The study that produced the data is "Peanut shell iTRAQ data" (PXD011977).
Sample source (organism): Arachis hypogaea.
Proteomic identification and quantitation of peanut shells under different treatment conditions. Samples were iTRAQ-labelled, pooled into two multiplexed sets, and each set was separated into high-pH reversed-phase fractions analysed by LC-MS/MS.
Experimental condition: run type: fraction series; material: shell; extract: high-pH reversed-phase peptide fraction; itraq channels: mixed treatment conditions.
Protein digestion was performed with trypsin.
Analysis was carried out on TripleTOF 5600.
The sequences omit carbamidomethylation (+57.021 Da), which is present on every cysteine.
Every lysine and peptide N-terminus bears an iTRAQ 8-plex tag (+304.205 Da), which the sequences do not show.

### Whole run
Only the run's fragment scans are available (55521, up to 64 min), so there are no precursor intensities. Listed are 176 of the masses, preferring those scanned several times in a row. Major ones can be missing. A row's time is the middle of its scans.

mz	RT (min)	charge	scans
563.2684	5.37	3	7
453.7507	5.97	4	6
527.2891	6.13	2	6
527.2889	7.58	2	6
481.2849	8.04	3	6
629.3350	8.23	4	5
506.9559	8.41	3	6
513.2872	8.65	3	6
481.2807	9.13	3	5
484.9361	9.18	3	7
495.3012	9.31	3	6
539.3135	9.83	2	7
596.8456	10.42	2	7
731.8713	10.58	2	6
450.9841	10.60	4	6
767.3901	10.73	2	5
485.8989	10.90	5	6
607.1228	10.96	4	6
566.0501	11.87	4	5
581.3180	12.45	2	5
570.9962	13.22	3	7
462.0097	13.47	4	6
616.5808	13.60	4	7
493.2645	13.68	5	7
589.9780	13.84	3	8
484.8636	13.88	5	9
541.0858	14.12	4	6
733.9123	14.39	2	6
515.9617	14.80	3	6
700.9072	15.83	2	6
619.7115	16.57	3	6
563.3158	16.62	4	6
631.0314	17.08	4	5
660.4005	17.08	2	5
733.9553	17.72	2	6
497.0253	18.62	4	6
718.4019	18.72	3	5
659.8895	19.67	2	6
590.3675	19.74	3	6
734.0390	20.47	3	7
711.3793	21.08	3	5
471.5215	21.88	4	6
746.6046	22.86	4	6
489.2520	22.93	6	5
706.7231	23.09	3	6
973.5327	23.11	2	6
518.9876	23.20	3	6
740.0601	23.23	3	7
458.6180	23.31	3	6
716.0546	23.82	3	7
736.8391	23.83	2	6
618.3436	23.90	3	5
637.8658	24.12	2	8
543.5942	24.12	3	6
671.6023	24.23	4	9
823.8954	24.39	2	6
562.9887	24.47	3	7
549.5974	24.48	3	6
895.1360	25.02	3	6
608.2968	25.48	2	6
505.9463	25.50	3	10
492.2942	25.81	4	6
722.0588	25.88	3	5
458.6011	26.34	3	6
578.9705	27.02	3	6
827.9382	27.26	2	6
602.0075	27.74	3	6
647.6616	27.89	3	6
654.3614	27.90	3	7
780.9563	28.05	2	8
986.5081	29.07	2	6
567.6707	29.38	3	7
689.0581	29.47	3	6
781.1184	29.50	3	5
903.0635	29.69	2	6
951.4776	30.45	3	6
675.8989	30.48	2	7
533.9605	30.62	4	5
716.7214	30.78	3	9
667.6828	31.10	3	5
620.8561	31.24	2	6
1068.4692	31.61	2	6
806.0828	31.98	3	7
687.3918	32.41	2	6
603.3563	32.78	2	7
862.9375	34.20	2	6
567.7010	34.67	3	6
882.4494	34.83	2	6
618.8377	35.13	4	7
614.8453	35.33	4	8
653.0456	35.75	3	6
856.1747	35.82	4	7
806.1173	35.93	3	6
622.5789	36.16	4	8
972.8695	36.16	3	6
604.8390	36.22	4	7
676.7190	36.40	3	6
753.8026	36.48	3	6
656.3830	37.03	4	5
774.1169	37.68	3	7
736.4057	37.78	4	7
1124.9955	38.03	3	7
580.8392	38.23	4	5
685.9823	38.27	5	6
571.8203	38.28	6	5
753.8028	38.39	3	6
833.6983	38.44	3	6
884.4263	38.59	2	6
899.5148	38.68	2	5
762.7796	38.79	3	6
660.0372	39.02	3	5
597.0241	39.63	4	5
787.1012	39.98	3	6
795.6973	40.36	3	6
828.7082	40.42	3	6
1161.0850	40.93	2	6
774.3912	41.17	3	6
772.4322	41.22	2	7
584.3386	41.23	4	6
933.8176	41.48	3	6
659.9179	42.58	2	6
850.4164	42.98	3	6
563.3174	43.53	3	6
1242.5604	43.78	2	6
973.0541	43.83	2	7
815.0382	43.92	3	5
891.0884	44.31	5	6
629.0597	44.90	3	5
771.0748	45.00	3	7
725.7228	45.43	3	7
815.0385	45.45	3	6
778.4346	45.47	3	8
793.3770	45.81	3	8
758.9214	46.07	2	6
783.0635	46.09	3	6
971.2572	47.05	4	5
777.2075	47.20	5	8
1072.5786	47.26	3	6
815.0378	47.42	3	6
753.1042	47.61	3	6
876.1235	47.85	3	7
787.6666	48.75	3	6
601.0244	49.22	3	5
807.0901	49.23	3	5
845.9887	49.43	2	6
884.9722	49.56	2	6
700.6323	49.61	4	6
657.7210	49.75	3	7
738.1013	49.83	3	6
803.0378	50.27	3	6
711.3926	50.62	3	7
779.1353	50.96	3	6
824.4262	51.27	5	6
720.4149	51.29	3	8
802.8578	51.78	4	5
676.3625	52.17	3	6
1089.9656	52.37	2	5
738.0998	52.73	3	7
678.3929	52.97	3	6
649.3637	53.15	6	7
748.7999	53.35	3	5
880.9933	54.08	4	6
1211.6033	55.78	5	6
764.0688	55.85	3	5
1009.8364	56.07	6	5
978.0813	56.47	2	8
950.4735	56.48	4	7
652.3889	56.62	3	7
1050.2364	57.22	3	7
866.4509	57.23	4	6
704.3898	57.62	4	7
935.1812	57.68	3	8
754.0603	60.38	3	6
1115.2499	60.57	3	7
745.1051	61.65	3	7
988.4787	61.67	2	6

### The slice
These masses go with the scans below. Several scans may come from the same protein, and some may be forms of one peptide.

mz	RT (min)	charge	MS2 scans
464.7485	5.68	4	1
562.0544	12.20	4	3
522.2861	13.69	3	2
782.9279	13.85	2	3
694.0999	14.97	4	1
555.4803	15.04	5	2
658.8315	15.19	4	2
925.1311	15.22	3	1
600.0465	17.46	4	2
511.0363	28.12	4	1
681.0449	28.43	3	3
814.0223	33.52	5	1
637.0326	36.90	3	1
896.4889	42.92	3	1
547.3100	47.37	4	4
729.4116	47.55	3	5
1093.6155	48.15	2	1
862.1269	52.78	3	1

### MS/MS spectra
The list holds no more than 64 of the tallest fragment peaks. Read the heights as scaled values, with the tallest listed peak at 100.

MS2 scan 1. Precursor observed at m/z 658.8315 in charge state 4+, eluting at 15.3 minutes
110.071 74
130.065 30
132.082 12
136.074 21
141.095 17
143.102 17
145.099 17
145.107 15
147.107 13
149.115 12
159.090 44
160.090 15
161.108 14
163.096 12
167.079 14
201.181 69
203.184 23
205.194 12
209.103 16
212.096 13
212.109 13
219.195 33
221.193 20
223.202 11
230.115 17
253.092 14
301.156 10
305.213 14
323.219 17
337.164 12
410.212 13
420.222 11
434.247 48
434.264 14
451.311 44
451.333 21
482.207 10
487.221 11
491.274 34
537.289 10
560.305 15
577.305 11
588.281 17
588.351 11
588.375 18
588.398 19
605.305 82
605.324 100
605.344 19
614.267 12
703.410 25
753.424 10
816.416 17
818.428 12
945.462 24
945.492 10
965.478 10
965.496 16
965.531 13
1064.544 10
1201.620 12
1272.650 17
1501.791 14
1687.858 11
Fragment ions: 451.311 y1+, 588.375 y2+, 703.410 y3+, 818.428 y4+, 965.496 y5+, 1201.620 y7+, 1272.650 y8+, 1501.791 y10+, 1687.858 y11+, 434.247 b1+, 491.274 b2+, 605.324 b3+, 816.416 b5+, 945.462 b6+, 110.071 H immonium, 159.090 W immonium, 305.213 cleaved tag
Best match: EGNPNEWTQAHVFDDHK (very strong, 99%)

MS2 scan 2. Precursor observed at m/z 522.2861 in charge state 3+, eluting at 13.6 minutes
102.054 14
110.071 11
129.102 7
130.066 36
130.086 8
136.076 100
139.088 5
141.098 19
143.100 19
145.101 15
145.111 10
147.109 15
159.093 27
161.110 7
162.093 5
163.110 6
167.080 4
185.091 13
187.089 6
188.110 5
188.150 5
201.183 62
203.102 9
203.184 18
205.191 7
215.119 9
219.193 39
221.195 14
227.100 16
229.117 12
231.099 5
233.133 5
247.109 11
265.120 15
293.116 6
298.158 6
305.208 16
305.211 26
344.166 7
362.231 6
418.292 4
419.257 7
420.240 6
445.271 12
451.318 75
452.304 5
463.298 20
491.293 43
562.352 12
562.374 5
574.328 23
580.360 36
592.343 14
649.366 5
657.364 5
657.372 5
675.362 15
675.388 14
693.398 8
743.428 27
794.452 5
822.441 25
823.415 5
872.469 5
Fragment ions: 451.318 y1+, 580.360 y2+, 743.428 y3+, 872.469 y4+, 491.293 b1+, 592.343 b2+, 693.398 b3+, 822.441 b4+, 562.352 y2-H2O+, 574.328 b2-H2O+, 675.388 b3-H2O+, 463.298 a1+, 185.091 int. TT-H2O, 203.102 int. TT, 231.099 int. TE, 265.120 int. EY-CO, 293.116 int. EY, 102.054 E immonium, 136.076 Y immonium, 159.093 W immonium
Best match: WTTEYEK (very strong, 99%)

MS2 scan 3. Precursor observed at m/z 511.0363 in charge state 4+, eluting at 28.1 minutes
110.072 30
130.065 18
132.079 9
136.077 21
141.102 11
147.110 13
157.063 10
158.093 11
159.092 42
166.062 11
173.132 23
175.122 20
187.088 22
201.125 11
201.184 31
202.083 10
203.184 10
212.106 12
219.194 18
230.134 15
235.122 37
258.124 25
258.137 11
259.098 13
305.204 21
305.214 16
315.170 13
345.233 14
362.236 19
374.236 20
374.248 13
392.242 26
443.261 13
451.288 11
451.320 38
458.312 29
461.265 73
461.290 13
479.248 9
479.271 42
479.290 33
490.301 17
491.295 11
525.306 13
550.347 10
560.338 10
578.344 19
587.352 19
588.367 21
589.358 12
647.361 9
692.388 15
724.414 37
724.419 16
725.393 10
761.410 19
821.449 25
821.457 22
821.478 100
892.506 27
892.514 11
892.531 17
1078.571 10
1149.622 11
Fragment ions: 175.122 y1+, 458.312 y4+, 587.352 y5+, 724.414 y6+, 821.457 y7+, 1078.571 y9+, 392.242 b1+, 479.271 b2+, 578.344 b3+, 692.388 b4+, 892.506 b6+, 1149.622 b8+, 158.093 y1-NH3+, 461.265 b2-H2O+, 560.338 b3-H2O+, 761.410 b5-H2O+, 451.288 a2+, 550.347 a3+, 110.072 H immonium, 159.092 W immonium, 305.214 cleaved tag
Best match: SSVNSIAWAPHELGLR (very strong, 99%)

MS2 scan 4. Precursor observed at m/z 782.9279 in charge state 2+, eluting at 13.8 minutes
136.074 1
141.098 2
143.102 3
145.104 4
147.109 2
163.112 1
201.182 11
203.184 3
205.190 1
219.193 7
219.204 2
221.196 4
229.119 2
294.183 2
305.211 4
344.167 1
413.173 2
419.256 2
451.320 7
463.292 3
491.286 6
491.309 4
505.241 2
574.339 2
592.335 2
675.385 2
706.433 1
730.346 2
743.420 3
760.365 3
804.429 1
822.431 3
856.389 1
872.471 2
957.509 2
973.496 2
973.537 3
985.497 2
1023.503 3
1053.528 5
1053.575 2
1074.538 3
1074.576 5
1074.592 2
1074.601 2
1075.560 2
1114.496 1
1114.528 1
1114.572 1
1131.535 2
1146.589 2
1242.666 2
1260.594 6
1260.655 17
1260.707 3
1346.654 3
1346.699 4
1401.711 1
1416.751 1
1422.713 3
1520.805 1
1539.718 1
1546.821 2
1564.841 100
The same neutral mass as scan 2, at another charge and at about the same time. The peaks in common include scan 2's b1+, b2+, b4+, y1+, y3+ and y4+.
Fragment ions: 451.320 y1+, 743.420 y3+, 872.471 y4+, 973.496 y5+, 1074.576 y6+, 491.286 b1+, 592.335 b2+, 822.431 b4+, 985.497 b5+, 1114.528 b6+, 574.339 b2-H2O+, 675.385 b3-H2O+, 804.429 b4-H2O+, 463.292 a1+, 1564.841 parent+, 136.074 Y immonium, 305.211 cleaved tag
Best match: WTTEYEK (very strong, 99%)

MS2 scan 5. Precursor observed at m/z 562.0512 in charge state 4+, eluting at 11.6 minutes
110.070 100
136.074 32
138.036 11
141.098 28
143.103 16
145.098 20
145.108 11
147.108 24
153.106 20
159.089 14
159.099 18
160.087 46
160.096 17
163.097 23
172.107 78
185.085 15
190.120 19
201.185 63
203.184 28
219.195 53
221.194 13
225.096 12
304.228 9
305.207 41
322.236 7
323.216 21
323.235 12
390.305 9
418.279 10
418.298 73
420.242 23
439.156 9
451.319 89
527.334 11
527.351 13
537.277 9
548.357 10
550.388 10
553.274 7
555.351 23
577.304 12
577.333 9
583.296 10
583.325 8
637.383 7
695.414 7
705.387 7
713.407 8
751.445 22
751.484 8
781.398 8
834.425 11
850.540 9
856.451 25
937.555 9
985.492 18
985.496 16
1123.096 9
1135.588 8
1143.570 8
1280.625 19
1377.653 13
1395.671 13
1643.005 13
Fragment ions: 451.319 y1+, 550.388 y2+, 850.540 y6+, 937.555 y7+, 781.398 y12++, 418.298 b1+, 555.351 b2+, 856.451 b5+, 985.492 b6+, 1395.671 b9+, 1377.653 b9-H2O+, 390.305 a1+, 527.351 a2+, 1123.096 parent++, 439.156 int. HEGD, 110.070 H immonium, 159.089 W immonium
Best match: LHEGDEWHSVGGSVK (very strong, 99%)

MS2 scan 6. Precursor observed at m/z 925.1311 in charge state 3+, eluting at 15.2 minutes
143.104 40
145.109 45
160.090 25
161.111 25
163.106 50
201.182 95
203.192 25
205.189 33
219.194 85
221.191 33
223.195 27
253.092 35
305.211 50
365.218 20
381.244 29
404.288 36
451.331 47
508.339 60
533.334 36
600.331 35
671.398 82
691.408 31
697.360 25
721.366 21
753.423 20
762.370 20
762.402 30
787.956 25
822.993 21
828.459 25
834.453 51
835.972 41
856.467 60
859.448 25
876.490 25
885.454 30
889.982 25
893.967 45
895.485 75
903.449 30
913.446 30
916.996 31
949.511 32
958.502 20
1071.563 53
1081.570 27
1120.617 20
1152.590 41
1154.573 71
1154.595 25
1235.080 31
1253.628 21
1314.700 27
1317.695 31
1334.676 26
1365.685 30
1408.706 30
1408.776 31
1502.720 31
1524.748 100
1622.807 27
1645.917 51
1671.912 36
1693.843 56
Fragment ions: 508.339 y2+, 671.398 y3+, 834.453 y4+, 949.511 y5+, 1365.685 y9+, 1502.720 y10+, 404.288 b1+, 533.334 b2+, 828.459 b5+, 1408.706 b10+, 762.370 b11++, 1622.807 b12+, 1693.843 b13+, 1154.573 b8-H2O+, 1253.628 b9-H2O+, 305.211 cleaved tag
Best match: VETGHQDTVHDVAMDYYGK (very strong, 99%)

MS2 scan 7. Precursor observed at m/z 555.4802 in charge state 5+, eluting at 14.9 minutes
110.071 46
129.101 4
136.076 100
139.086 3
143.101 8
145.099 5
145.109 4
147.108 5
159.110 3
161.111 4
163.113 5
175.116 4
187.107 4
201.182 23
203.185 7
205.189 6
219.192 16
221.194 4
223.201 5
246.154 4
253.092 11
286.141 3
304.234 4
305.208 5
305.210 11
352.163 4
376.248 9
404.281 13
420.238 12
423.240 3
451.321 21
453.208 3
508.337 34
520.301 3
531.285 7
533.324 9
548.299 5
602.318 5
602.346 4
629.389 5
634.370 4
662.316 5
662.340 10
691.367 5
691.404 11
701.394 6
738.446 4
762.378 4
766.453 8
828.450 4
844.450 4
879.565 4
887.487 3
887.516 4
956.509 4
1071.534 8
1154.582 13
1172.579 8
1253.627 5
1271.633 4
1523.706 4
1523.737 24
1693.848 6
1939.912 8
Same neutral mass as scan 6, in a different charge state and at about the same time. The peaks in common include scan 6's b1+, b2+, b5+, b11++, b13+ and y2+.
Fragment ions: 451.321 y1+, 508.337 y2+, 404.281 b1+, 533.324 b2+, 634.370 b3+, 828.450 b5+, 956.509 b6+, 1071.534 b7+, 1172.579 b8+, 1523.737 b11+, 762.378 b11++, 1693.848 b13+, 1939.912 b15+, 1154.582 b8-H2O+, 253.092 int. HD, 286.141 int. DVA, 352.163 int. VHD, 453.208 int. DTVH, 110.071 H immonium, 136.076 Y immonium, 305.210 cleaved tag
Best match: VETGHQDTVHDVAMDYYGK (very strong, 99%)

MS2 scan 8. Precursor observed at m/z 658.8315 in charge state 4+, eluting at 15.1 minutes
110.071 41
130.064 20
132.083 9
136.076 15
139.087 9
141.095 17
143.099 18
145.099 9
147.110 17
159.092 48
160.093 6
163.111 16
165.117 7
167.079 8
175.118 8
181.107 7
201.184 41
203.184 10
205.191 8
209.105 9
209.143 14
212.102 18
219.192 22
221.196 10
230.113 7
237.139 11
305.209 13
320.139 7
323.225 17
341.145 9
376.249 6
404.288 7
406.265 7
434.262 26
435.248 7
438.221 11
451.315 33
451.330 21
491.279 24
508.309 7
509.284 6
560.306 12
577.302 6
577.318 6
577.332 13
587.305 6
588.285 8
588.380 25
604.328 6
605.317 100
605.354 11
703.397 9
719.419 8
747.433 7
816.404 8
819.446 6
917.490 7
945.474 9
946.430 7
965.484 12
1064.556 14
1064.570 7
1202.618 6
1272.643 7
The same precursor as scan 1 and at about the same time. The peaks in common include that scan's b3+, b5+, b6+, y1+, y2+, y3+, y5+ and y8+.
Fragment ions: 451.315 y1+, 588.380 y2+, 703.397 y3+, 965.484 y5+, 1064.570 y6+, 1272.643 y8+, 434.262 b1+, 491.279 b2+, 605.317 b3+, 816.404 b5+, 945.474 b6+, 587.305 b3-H2O+, 588.285 b3-NH3+, 406.265 a1+, 577.318 a3+, 212.102 int. NP, 230.113 int. TQ, 341.145 int. PNE, 110.071 H immonium, 159.092 W immonium, 305.209 cleaved tag
Best match: EGNPNEWTQAHVFDDHK (very strong, 99%)

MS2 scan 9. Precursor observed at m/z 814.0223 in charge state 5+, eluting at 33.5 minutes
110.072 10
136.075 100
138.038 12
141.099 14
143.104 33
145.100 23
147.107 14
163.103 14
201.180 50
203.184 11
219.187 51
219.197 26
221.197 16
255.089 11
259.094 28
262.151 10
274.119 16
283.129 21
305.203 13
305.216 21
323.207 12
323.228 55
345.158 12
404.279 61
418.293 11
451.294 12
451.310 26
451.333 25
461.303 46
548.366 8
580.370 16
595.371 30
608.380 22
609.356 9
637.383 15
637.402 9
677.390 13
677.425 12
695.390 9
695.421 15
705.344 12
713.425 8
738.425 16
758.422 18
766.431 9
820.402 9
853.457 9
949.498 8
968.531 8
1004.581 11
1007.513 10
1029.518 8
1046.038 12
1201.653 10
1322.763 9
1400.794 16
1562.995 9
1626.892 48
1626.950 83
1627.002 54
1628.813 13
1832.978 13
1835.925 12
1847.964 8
Fragment ions: 451.310 y1+, 323.207 y3++, 404.279 b1+, 461.303 b2+, 608.380 b3+, 695.390 b4+, 766.431 b5+, 853.457 b6+, 677.390 b4-H2O+, 580.370 a3+, 110.072 H immonium, 136.075 Y immonium
Best match: VGFSASSGNQYQSHSVLSWSFYSGLYYIGHK with an M+1 precursor (very weak, 30%)

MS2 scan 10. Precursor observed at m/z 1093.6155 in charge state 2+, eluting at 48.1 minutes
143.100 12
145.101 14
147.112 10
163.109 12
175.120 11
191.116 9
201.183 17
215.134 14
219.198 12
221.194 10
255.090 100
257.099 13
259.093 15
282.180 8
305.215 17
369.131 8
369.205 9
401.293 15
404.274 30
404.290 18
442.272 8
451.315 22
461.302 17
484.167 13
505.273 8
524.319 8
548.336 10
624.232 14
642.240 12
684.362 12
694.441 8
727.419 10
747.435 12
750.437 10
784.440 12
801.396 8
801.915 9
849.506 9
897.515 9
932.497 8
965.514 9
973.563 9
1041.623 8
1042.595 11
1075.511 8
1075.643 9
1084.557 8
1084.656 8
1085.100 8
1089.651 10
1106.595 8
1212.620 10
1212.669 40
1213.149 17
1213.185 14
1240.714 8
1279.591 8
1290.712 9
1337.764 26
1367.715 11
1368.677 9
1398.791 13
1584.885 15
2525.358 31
Fragment ions: 175.120 y1+, 401.293 y3+, 727.419 y7+, 784.440 y8+, 897.515 y9+, 1240.714 y12+, 1337.764 y13+, 404.274 b1+, 461.302 b2+, 548.336 b3+, 1085.100 parent-NH3++, 305.215 cleaved tag
Best match: VGSGPFPTEILGPGGDLLR (very strong, 99%)

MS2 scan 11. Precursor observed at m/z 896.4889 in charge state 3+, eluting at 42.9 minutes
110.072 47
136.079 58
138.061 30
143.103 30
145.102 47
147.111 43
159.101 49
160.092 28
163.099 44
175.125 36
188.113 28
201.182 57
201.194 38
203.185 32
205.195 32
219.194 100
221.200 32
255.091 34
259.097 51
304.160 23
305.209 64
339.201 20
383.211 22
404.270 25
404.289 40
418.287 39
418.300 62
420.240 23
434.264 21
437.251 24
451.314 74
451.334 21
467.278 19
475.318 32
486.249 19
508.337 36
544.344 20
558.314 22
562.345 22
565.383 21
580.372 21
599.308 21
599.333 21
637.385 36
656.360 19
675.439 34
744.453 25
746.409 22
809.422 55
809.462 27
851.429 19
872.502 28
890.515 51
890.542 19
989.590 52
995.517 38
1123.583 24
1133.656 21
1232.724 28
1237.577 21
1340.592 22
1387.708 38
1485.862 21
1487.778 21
Fragment ions: 451.314 y1+, 508.337 y2+, 637.385 y3+, 809.422 y5+, 995.517 y6+, 1123.583 y7+, 418.300 b1+, 475.318 b2+, 562.345 b3+, 675.439 b4+, 890.515 b6+, 989.590 b7+, 1133.656 b9+, 1232.724 b10+, 544.344 b3-H2O+, 744.453 b5-H2O+, 872.502 b6-H2O+
Best match: IGSLSQVSGVLGCQWGDEGK with an M+2 precursor (very strong, 98%)

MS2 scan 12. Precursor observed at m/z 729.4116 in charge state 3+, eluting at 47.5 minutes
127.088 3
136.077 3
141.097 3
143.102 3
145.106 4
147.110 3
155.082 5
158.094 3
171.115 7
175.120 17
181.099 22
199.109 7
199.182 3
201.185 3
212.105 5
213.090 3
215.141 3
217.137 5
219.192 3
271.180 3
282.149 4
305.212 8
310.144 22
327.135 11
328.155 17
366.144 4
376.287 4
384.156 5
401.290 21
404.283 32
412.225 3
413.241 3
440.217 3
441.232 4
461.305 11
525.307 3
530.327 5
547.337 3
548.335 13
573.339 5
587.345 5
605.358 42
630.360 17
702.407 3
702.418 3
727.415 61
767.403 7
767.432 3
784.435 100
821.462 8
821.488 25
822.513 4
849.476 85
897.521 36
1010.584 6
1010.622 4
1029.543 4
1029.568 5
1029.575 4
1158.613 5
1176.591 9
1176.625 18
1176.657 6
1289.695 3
The same neutral mass as scan 10, at another charge. Shared peaks include that scan's b1+, b2+, b3+, y1+, y3+, y7+, y8+ and y9+.
Fragment ions: 175.120 y1+, 401.290 y3+, 573.339 y5+, 630.360 y6+, 727.415 y7+, 784.435 y8+, 897.521 y9+, 404.283 b1+, 461.305 b2+, 548.335 b3+, 605.358 b4+, 702.407 b5+, 849.476 b6+, 1176.625 b9+, 1289.695 b10+, 158.094 y1-NH3+, 271.180 y2-NH3+, 767.403 y8-NH3+, 530.327 b3-H2O+, 587.345 b4-H2O+, 1029.568 b8-H2O+, 1158.613 b9-H2O+, 376.287 a1+, 821.488 a6+, 127.088 int. GP-CO, 155.082 int. GP, 171.115 int. LG, 181.099 int. PT-H2O, 199.109 int. PT, 212.105 int. GPG, 413.241 int. EILG, 440.217 int. PGGDL, 305.212 cleaved tag
Best match: VGSGPFPTEILGPGGDLLR (very strong, 99%)

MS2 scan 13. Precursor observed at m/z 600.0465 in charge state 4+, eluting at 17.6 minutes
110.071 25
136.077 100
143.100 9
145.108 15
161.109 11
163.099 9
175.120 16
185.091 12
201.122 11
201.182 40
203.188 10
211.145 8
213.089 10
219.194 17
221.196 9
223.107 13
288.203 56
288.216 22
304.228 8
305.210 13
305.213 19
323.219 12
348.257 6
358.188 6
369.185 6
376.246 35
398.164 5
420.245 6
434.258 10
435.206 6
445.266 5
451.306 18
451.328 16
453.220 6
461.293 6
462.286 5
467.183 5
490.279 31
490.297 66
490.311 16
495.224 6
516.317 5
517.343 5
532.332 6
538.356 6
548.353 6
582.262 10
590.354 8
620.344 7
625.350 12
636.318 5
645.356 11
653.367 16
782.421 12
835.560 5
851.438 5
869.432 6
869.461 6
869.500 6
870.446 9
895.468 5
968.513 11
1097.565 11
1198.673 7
Fragment ions: 175.120 y1+, 288.203 y2+, 516.317 y4+, 645.356 y5+, 782.421 y6+, 869.461 y7+, 968.513 y8+, 1097.565 y9+, 376.246 b1+, 490.297 b2+, 653.367 b3+, 851.438 y7-H2O+, 636.318 b3-NH3+, 348.257 a1+, 625.350 a3+, 185.091 int. PD-CO, 213.089 int. PD, 495.224 int. HEID, 110.071 H immonium, 136.077 Y immonium, 305.213 cleaved tag
Best match: ANYPDGQSYEVSHEIDLR (very strong, 99%)

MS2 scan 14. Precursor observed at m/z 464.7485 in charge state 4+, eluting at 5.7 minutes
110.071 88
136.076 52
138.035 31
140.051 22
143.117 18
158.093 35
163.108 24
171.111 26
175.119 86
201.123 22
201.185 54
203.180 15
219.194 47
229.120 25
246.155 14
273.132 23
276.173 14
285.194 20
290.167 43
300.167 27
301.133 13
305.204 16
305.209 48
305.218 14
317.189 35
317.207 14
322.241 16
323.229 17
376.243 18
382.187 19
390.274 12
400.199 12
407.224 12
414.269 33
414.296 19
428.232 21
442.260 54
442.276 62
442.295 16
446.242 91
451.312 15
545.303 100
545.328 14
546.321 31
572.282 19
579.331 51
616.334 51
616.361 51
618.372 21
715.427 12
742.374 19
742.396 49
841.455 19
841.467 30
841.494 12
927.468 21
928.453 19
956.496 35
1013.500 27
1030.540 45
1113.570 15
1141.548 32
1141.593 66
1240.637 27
Fragment ions: 175.119 y1+, 246.155 y2+, 317.189 y3+, 446.242 y4+, 545.303 y5+, 616.334 y6+, 442.276 b1+, 579.331 b2+, 290.167 b2++, 742.396 b3+, 841.467 b4+, 956.496 b5+, 1013.500 b6+, 1141.548 b7+, 1240.637 b8+, 158.093 y1-NH3+, 300.167 y3-NH3+, 428.232 y4-H2O+, 414.269 a1+, 1113.570 a7+, 143.117 int. VA-CO, 171.111 int. VA, 201.123 int. VE-CO, 229.120 int. VE, 400.199 int. HYV, 110.071 H immonium, 136.076 Y immonium
Best match: HHYVN(deam)GQVAVEAAR (strong, 90%)

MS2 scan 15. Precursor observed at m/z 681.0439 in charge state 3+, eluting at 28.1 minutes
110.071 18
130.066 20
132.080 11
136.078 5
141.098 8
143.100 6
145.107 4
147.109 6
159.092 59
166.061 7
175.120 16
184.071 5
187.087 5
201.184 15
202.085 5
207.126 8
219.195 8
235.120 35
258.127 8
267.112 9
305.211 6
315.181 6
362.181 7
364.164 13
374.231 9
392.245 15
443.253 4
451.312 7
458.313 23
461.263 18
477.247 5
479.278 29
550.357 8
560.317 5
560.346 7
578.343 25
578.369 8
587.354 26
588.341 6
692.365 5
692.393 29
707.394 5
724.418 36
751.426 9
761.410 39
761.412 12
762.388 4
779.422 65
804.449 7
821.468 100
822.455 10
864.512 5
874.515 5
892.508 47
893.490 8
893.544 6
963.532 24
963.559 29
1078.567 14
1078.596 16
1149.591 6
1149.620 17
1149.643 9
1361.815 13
The same neutral mass as scan 3, in a different charge state and at about the same time. Recurring here: that scan's b6+, b8+, y1+, y4+, y5+, y6+, y7+ and y9+.
Fragment ions: 175.120 y1+, 458.313 y4+, 587.354 y5+, 724.418 y6+, 821.468 y7+, 1078.567 y9+, 392.245 b1+, 479.278 b2+, 578.343 b3+, 692.393 b4+, 779.422 b5+, 892.508 b6+, 963.532 b7+, 1149.620 b8+, 707.394 y6-NH3+, 804.449 y7-NH3+, 461.263 b2-H2O+, 761.410 b5-H2O+, 762.388 b5-NH3+, 550.357 a3+, 751.426 a5+, 864.512 a6+, 184.071 int. NS-H2O, 202.085 int. NS, 207.126 int. PH-CO, 235.120 int. PH, 258.127 int. AW, 267.112 int. HE, 364.164 int. PHE, 477.247 int. PHEL, 110.071 H immonium, 159.092 W immonium
Best match: SSVNSIAWAPHELGLR (very strong, 99%)

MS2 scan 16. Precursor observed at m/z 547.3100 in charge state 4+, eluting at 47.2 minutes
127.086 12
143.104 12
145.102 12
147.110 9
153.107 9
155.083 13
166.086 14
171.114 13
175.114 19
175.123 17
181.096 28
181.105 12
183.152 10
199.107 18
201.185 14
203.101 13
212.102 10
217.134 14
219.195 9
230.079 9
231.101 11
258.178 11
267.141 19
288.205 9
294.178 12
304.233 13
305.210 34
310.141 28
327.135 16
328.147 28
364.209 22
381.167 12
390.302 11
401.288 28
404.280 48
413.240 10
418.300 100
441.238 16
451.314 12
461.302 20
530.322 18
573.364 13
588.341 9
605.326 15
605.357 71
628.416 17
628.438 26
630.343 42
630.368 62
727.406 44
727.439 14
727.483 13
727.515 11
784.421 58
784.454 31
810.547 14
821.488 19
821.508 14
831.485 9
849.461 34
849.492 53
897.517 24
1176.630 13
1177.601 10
The same neutral mass as scan 12, at another charge and at about the same time. Shared peaks include that scan's b4+, b6+, b9+, y3+, y6+, y7+, y8+ and y9+.
Fragment ions: 288.205 y2+, 401.288 y3+, 630.368 y6+, 727.406 y7+, 364.209 y7++, 784.421 y8+, 897.517 y9+, 404.280 b1+, 461.302 b2+, 605.357 b4+, 849.492 b6+, 1176.630 b9+, 530.322 b3-H2O+, 821.488 a6+, 212.102 int. GPG, 230.079 int. GGD, 413.240 int. EILG, 441.238 int. PTEI, 305.210 cleaved tag
Best match: VGSGPFPTEILGPGGDLLR (very strong, 99%)

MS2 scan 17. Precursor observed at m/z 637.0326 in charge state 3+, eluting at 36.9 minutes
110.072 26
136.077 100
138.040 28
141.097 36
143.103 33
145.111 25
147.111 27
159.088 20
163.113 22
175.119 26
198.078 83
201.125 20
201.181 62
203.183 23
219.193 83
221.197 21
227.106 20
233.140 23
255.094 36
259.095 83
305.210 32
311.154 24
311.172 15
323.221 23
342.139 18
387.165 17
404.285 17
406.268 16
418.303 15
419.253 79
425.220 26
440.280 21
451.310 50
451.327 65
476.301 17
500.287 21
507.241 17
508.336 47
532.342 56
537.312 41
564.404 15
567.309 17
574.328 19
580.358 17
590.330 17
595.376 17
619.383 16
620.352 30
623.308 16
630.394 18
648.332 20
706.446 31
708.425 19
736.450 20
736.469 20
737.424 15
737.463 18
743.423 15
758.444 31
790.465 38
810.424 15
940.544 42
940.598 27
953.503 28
Fragment ions: 451.327 y1+, 508.336 y2+, 595.376 y3+, 758.444 y4+, 620.352 b3+, 790.465 b5+, 136.077 Y immonium
Best match: SDLLGYVVYSGK (very strong, 98%)

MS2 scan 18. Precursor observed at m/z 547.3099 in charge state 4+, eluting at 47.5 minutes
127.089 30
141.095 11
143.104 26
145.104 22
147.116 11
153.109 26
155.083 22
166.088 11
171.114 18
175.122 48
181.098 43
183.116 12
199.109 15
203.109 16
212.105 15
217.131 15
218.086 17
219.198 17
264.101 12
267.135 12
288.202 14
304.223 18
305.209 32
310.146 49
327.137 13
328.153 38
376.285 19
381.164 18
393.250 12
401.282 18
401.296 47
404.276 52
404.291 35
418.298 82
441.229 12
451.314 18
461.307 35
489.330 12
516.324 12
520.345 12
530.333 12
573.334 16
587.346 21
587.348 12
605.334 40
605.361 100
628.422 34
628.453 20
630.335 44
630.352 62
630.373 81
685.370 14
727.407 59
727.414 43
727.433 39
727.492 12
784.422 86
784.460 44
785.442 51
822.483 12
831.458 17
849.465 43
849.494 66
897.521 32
The same precursor as scan 16 and at about the same time. The peaks in common include scan 16's b1+, b2+, b4+, y2+, y3+, y7+, y8+ and y9+.
Fragment ions: 175.122 y1+, 288.202 y2+, 401.282 y3+, 516.324 y4+, 573.334 y5+, 630.352 y6+, 727.407 y7+, 784.422 y8+, 897.521 y9+, 404.276 b1+, 461.307 b2+, 605.361 b4+, 849.465 b6+, 530.333 b3-H2O+, 587.346 b4-H2O+, 831.458 b6-H2O+, 376.285 a1+, 520.345 a3+, 305.209 cleaved tag
Best match: VGSGPFPTEILGPGGDLLR (very strong, 99%)

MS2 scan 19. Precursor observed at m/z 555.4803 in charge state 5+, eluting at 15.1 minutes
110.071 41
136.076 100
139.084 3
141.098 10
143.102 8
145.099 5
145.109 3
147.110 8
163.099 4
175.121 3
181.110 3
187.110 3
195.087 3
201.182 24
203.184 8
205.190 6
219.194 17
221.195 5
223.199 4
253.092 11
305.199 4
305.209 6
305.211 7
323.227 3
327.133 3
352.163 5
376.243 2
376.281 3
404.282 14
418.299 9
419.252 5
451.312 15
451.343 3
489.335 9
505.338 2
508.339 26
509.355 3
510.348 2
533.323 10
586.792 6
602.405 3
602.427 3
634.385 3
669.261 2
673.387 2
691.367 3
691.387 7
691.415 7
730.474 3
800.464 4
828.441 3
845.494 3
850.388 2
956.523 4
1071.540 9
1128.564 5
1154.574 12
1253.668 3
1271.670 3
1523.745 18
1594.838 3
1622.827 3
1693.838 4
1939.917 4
The same precursor as scan 7 and at about the same time. The peaks in common include that scan's b5+, b6+, b7+, b11+, b13+, b15+, y1+ and y2+.
Fragment ions: 451.312 y1+, 508.339 y2+, 404.282 b1+, 533.323 b2+, 691.387 b4+, 828.441 b5+, 956.523 b6+, 1071.540 b7+, 586.792 b8++, 1271.670 b9+, 1523.745 b11+, 1622.827 b12+, 1693.838 b13+, 1939.917 b15+, 673.387 b4-H2O+, 1154.574 b8-H2O+, 376.281 a1+, 505.338 a2+, 195.087 int. GH, 253.092 int. HD, 327.133 int. YY, 352.163 int. VHD, 110.071 H immonium, 136.076 Y immonium, 305.211 cleaved tag
Best match: VETGHQDTVHDVAMDYYGK (very strong, 99%)

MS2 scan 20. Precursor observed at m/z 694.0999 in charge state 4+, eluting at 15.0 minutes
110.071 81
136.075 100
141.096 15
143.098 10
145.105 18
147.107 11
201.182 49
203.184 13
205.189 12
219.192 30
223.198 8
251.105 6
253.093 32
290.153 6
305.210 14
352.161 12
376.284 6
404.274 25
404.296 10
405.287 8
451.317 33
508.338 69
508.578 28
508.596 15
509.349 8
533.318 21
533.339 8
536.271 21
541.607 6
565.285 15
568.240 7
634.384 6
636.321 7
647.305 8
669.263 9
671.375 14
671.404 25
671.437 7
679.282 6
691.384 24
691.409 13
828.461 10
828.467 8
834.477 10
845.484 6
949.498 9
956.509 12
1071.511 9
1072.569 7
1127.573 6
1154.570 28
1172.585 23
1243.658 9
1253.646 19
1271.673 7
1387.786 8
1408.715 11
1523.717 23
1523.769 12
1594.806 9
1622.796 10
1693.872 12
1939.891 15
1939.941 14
Same neutral mass as scan 6, at another charge and at about the same time. Shared peaks include that scan's b5+, b10+, b12+, b13+, y2+, y3+ and y5+.
Fragment ions: 451.317 y1+, 508.338 y2+, 671.404 y3+, 834.477 y4+, 949.498 y5+, 404.274 b1+, 533.318 b2+, 634.384 b3+, 691.384 b4+, 828.461 b5+, 956.509 b6+, 536.271 b7++, 1172.585 b8+, 1271.673 b9+, 636.321 b9++, 1408.715 b10+, 1523.717 b11+, 508.578 b11+++, 1622.796 b12+, 541.607 b12+++, 1693.872 b13+, 565.285 b13+++, 1939.891 b15+, 647.305 b15+++, 1154.570 b8-H2O+, 1253.646 b9-H2O+, 376.284 a1+, 1243.658 a9+, 1594.806 a12+, 253.093 int. HD, 352.161 int. VHD, 110.071 H immonium, 136.075 Y immonium, 305.210 cleaved tag
Best match: VETGHQDTVHDVAMDYYGK (very strong, 99%)

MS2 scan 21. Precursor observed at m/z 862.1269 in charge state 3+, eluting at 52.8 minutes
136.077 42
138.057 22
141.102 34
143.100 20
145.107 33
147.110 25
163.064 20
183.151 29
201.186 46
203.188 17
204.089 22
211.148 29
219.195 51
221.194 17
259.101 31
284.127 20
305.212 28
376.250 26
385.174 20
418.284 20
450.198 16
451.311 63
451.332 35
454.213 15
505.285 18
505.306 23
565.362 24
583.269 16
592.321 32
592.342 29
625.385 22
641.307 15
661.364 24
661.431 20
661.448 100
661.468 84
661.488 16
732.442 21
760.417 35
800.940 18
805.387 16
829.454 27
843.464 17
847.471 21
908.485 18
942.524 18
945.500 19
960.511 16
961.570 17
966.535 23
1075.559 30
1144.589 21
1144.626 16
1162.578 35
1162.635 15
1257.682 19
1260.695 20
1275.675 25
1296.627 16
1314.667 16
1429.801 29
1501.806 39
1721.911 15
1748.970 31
Fragment ions: no ion series assigned
Best match: unassigned

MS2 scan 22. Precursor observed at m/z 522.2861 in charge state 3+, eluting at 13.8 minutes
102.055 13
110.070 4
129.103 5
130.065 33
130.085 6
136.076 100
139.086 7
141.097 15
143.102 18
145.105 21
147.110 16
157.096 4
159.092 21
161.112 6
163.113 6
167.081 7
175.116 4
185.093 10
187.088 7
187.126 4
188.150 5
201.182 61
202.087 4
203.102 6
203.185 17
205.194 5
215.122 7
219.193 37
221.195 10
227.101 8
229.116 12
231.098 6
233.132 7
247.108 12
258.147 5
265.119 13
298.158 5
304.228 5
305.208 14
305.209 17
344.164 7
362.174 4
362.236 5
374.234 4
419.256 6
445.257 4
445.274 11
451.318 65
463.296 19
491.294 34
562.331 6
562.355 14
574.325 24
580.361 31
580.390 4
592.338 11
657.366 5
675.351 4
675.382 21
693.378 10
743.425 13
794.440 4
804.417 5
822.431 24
The same precursor as scan 2 and at about the same time. The peaks in common include that scan's b1+, b2+, b4+, y1+, y2+ and y3+.
Fragment ions: 451.318 y1+, 580.361 y2+, 743.425 y3+, 491.294 b1+, 592.338 b2+, 822.431 b4+, 562.355 y2-H2O+, 574.325 b2-H2O+, 675.382 b3-H2O+, 804.417 b4-H2O+, 463.296 a1+, 794.440 a4+, 185.093 int. TT-H2O, 203.102 int. TT, 231.098 int. TE, 102.055 E immonium, 136.076 Y immonium, 159.092 W immonium
Best match: WTTEYEK (very strong, 99%)

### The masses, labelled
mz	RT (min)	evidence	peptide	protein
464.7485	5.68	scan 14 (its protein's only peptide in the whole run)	HHYVN(deam)GQVAVEAAR	thymidine kinase (A0A444ZD22) (rests on one peptide)
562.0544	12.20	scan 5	LHEGDEWHSVGGSVK	Bet v I/Major latex protein domain-containing protein (A0A444XZU4)
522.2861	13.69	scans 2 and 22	WTTEYEK	Bet v I/Major latex protein domain-containing protein (A0A444XZU4)
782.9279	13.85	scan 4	WTTEYEK	Bet v I/Major latex protein domain-containing protein (A0A444XZU4)
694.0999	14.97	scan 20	VETGHQDTVHDVAMDYYGK	Phosphatidate cytidylyltransferase (A0A445C3C3)
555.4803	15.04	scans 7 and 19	VETGHQDTVHDVAMDYYGK	Phosphatidate cytidylyltransferase (A0A445C3C3)
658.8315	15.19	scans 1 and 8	EGNPNEWTQAHVFDDHK	a variant or close relative of Phosphatidate cytidylyltransferase (A0A445C3C3)
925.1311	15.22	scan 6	VETGHQDTVHDVAMDYYGK	Phosphatidate cytidylyltransferase (A0A445C3C3)
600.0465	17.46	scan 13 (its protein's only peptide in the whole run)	ANYPDGQSYEVSHEIDLR	Alpha-methyl-mannoside-specific lectin (A0A444XTG3) (rests on one peptide)
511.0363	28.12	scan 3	SSVNSIAWAPHELGLR	Phosphatidate cytidylyltransferase (A0A445C3C3)
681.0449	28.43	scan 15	SSVNSIAWAPHELGLR	Phosphatidate cytidylyltransferase (A0A445C3C3)
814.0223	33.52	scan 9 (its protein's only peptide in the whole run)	VGFSASSGNQYQSHSVLSWSFYSGLYYIGHK with an M+1 precursor (only a guess)	Alpha-methyl-mannoside-specific lectin (A0A444XTG3), if the peptide is right (rests on one peptide)
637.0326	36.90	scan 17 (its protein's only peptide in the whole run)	SDLLGYVVYSGK	DAGKc domain-containing protein (A0A444YYS9) (rests on one peptide)
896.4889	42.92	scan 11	IGSLSQVSGVLGCQWGDEGK with an M+2 precursor	PURA
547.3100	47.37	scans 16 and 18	VGSGPFPTEILGPGGDLLR	PURA
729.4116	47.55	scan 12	VGSGPFPTEILGPGGDLLR	PURA
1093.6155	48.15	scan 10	VGSGPFPTEILGPGGDLLR	PURA
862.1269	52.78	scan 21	unlabelled	-

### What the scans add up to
- Scans 1, 3, 6, 7, 8, 15, 19 and 20: 3 peptides of Phosphatidate cytidylyltransferase (Ahy_A07g031246, A0A445C3C3) or of its close relatives.
- Scans 2, 4, 5 and 22: 2 peptides of Bet v I/Major latex protein domain-containing protein (Ahy_B08g090263, A0A444XZU4). These scans cover residues 57-71 and 132-138 of its 167 residues.
- Scans 10, 11, 12, 16 and 18: 2 peptides of Adenylosuccinate synthetase, chloroplastic (PURA, A0A444ZJY2). These scans cover residues 58-77 and 334-352 of its 486 residues.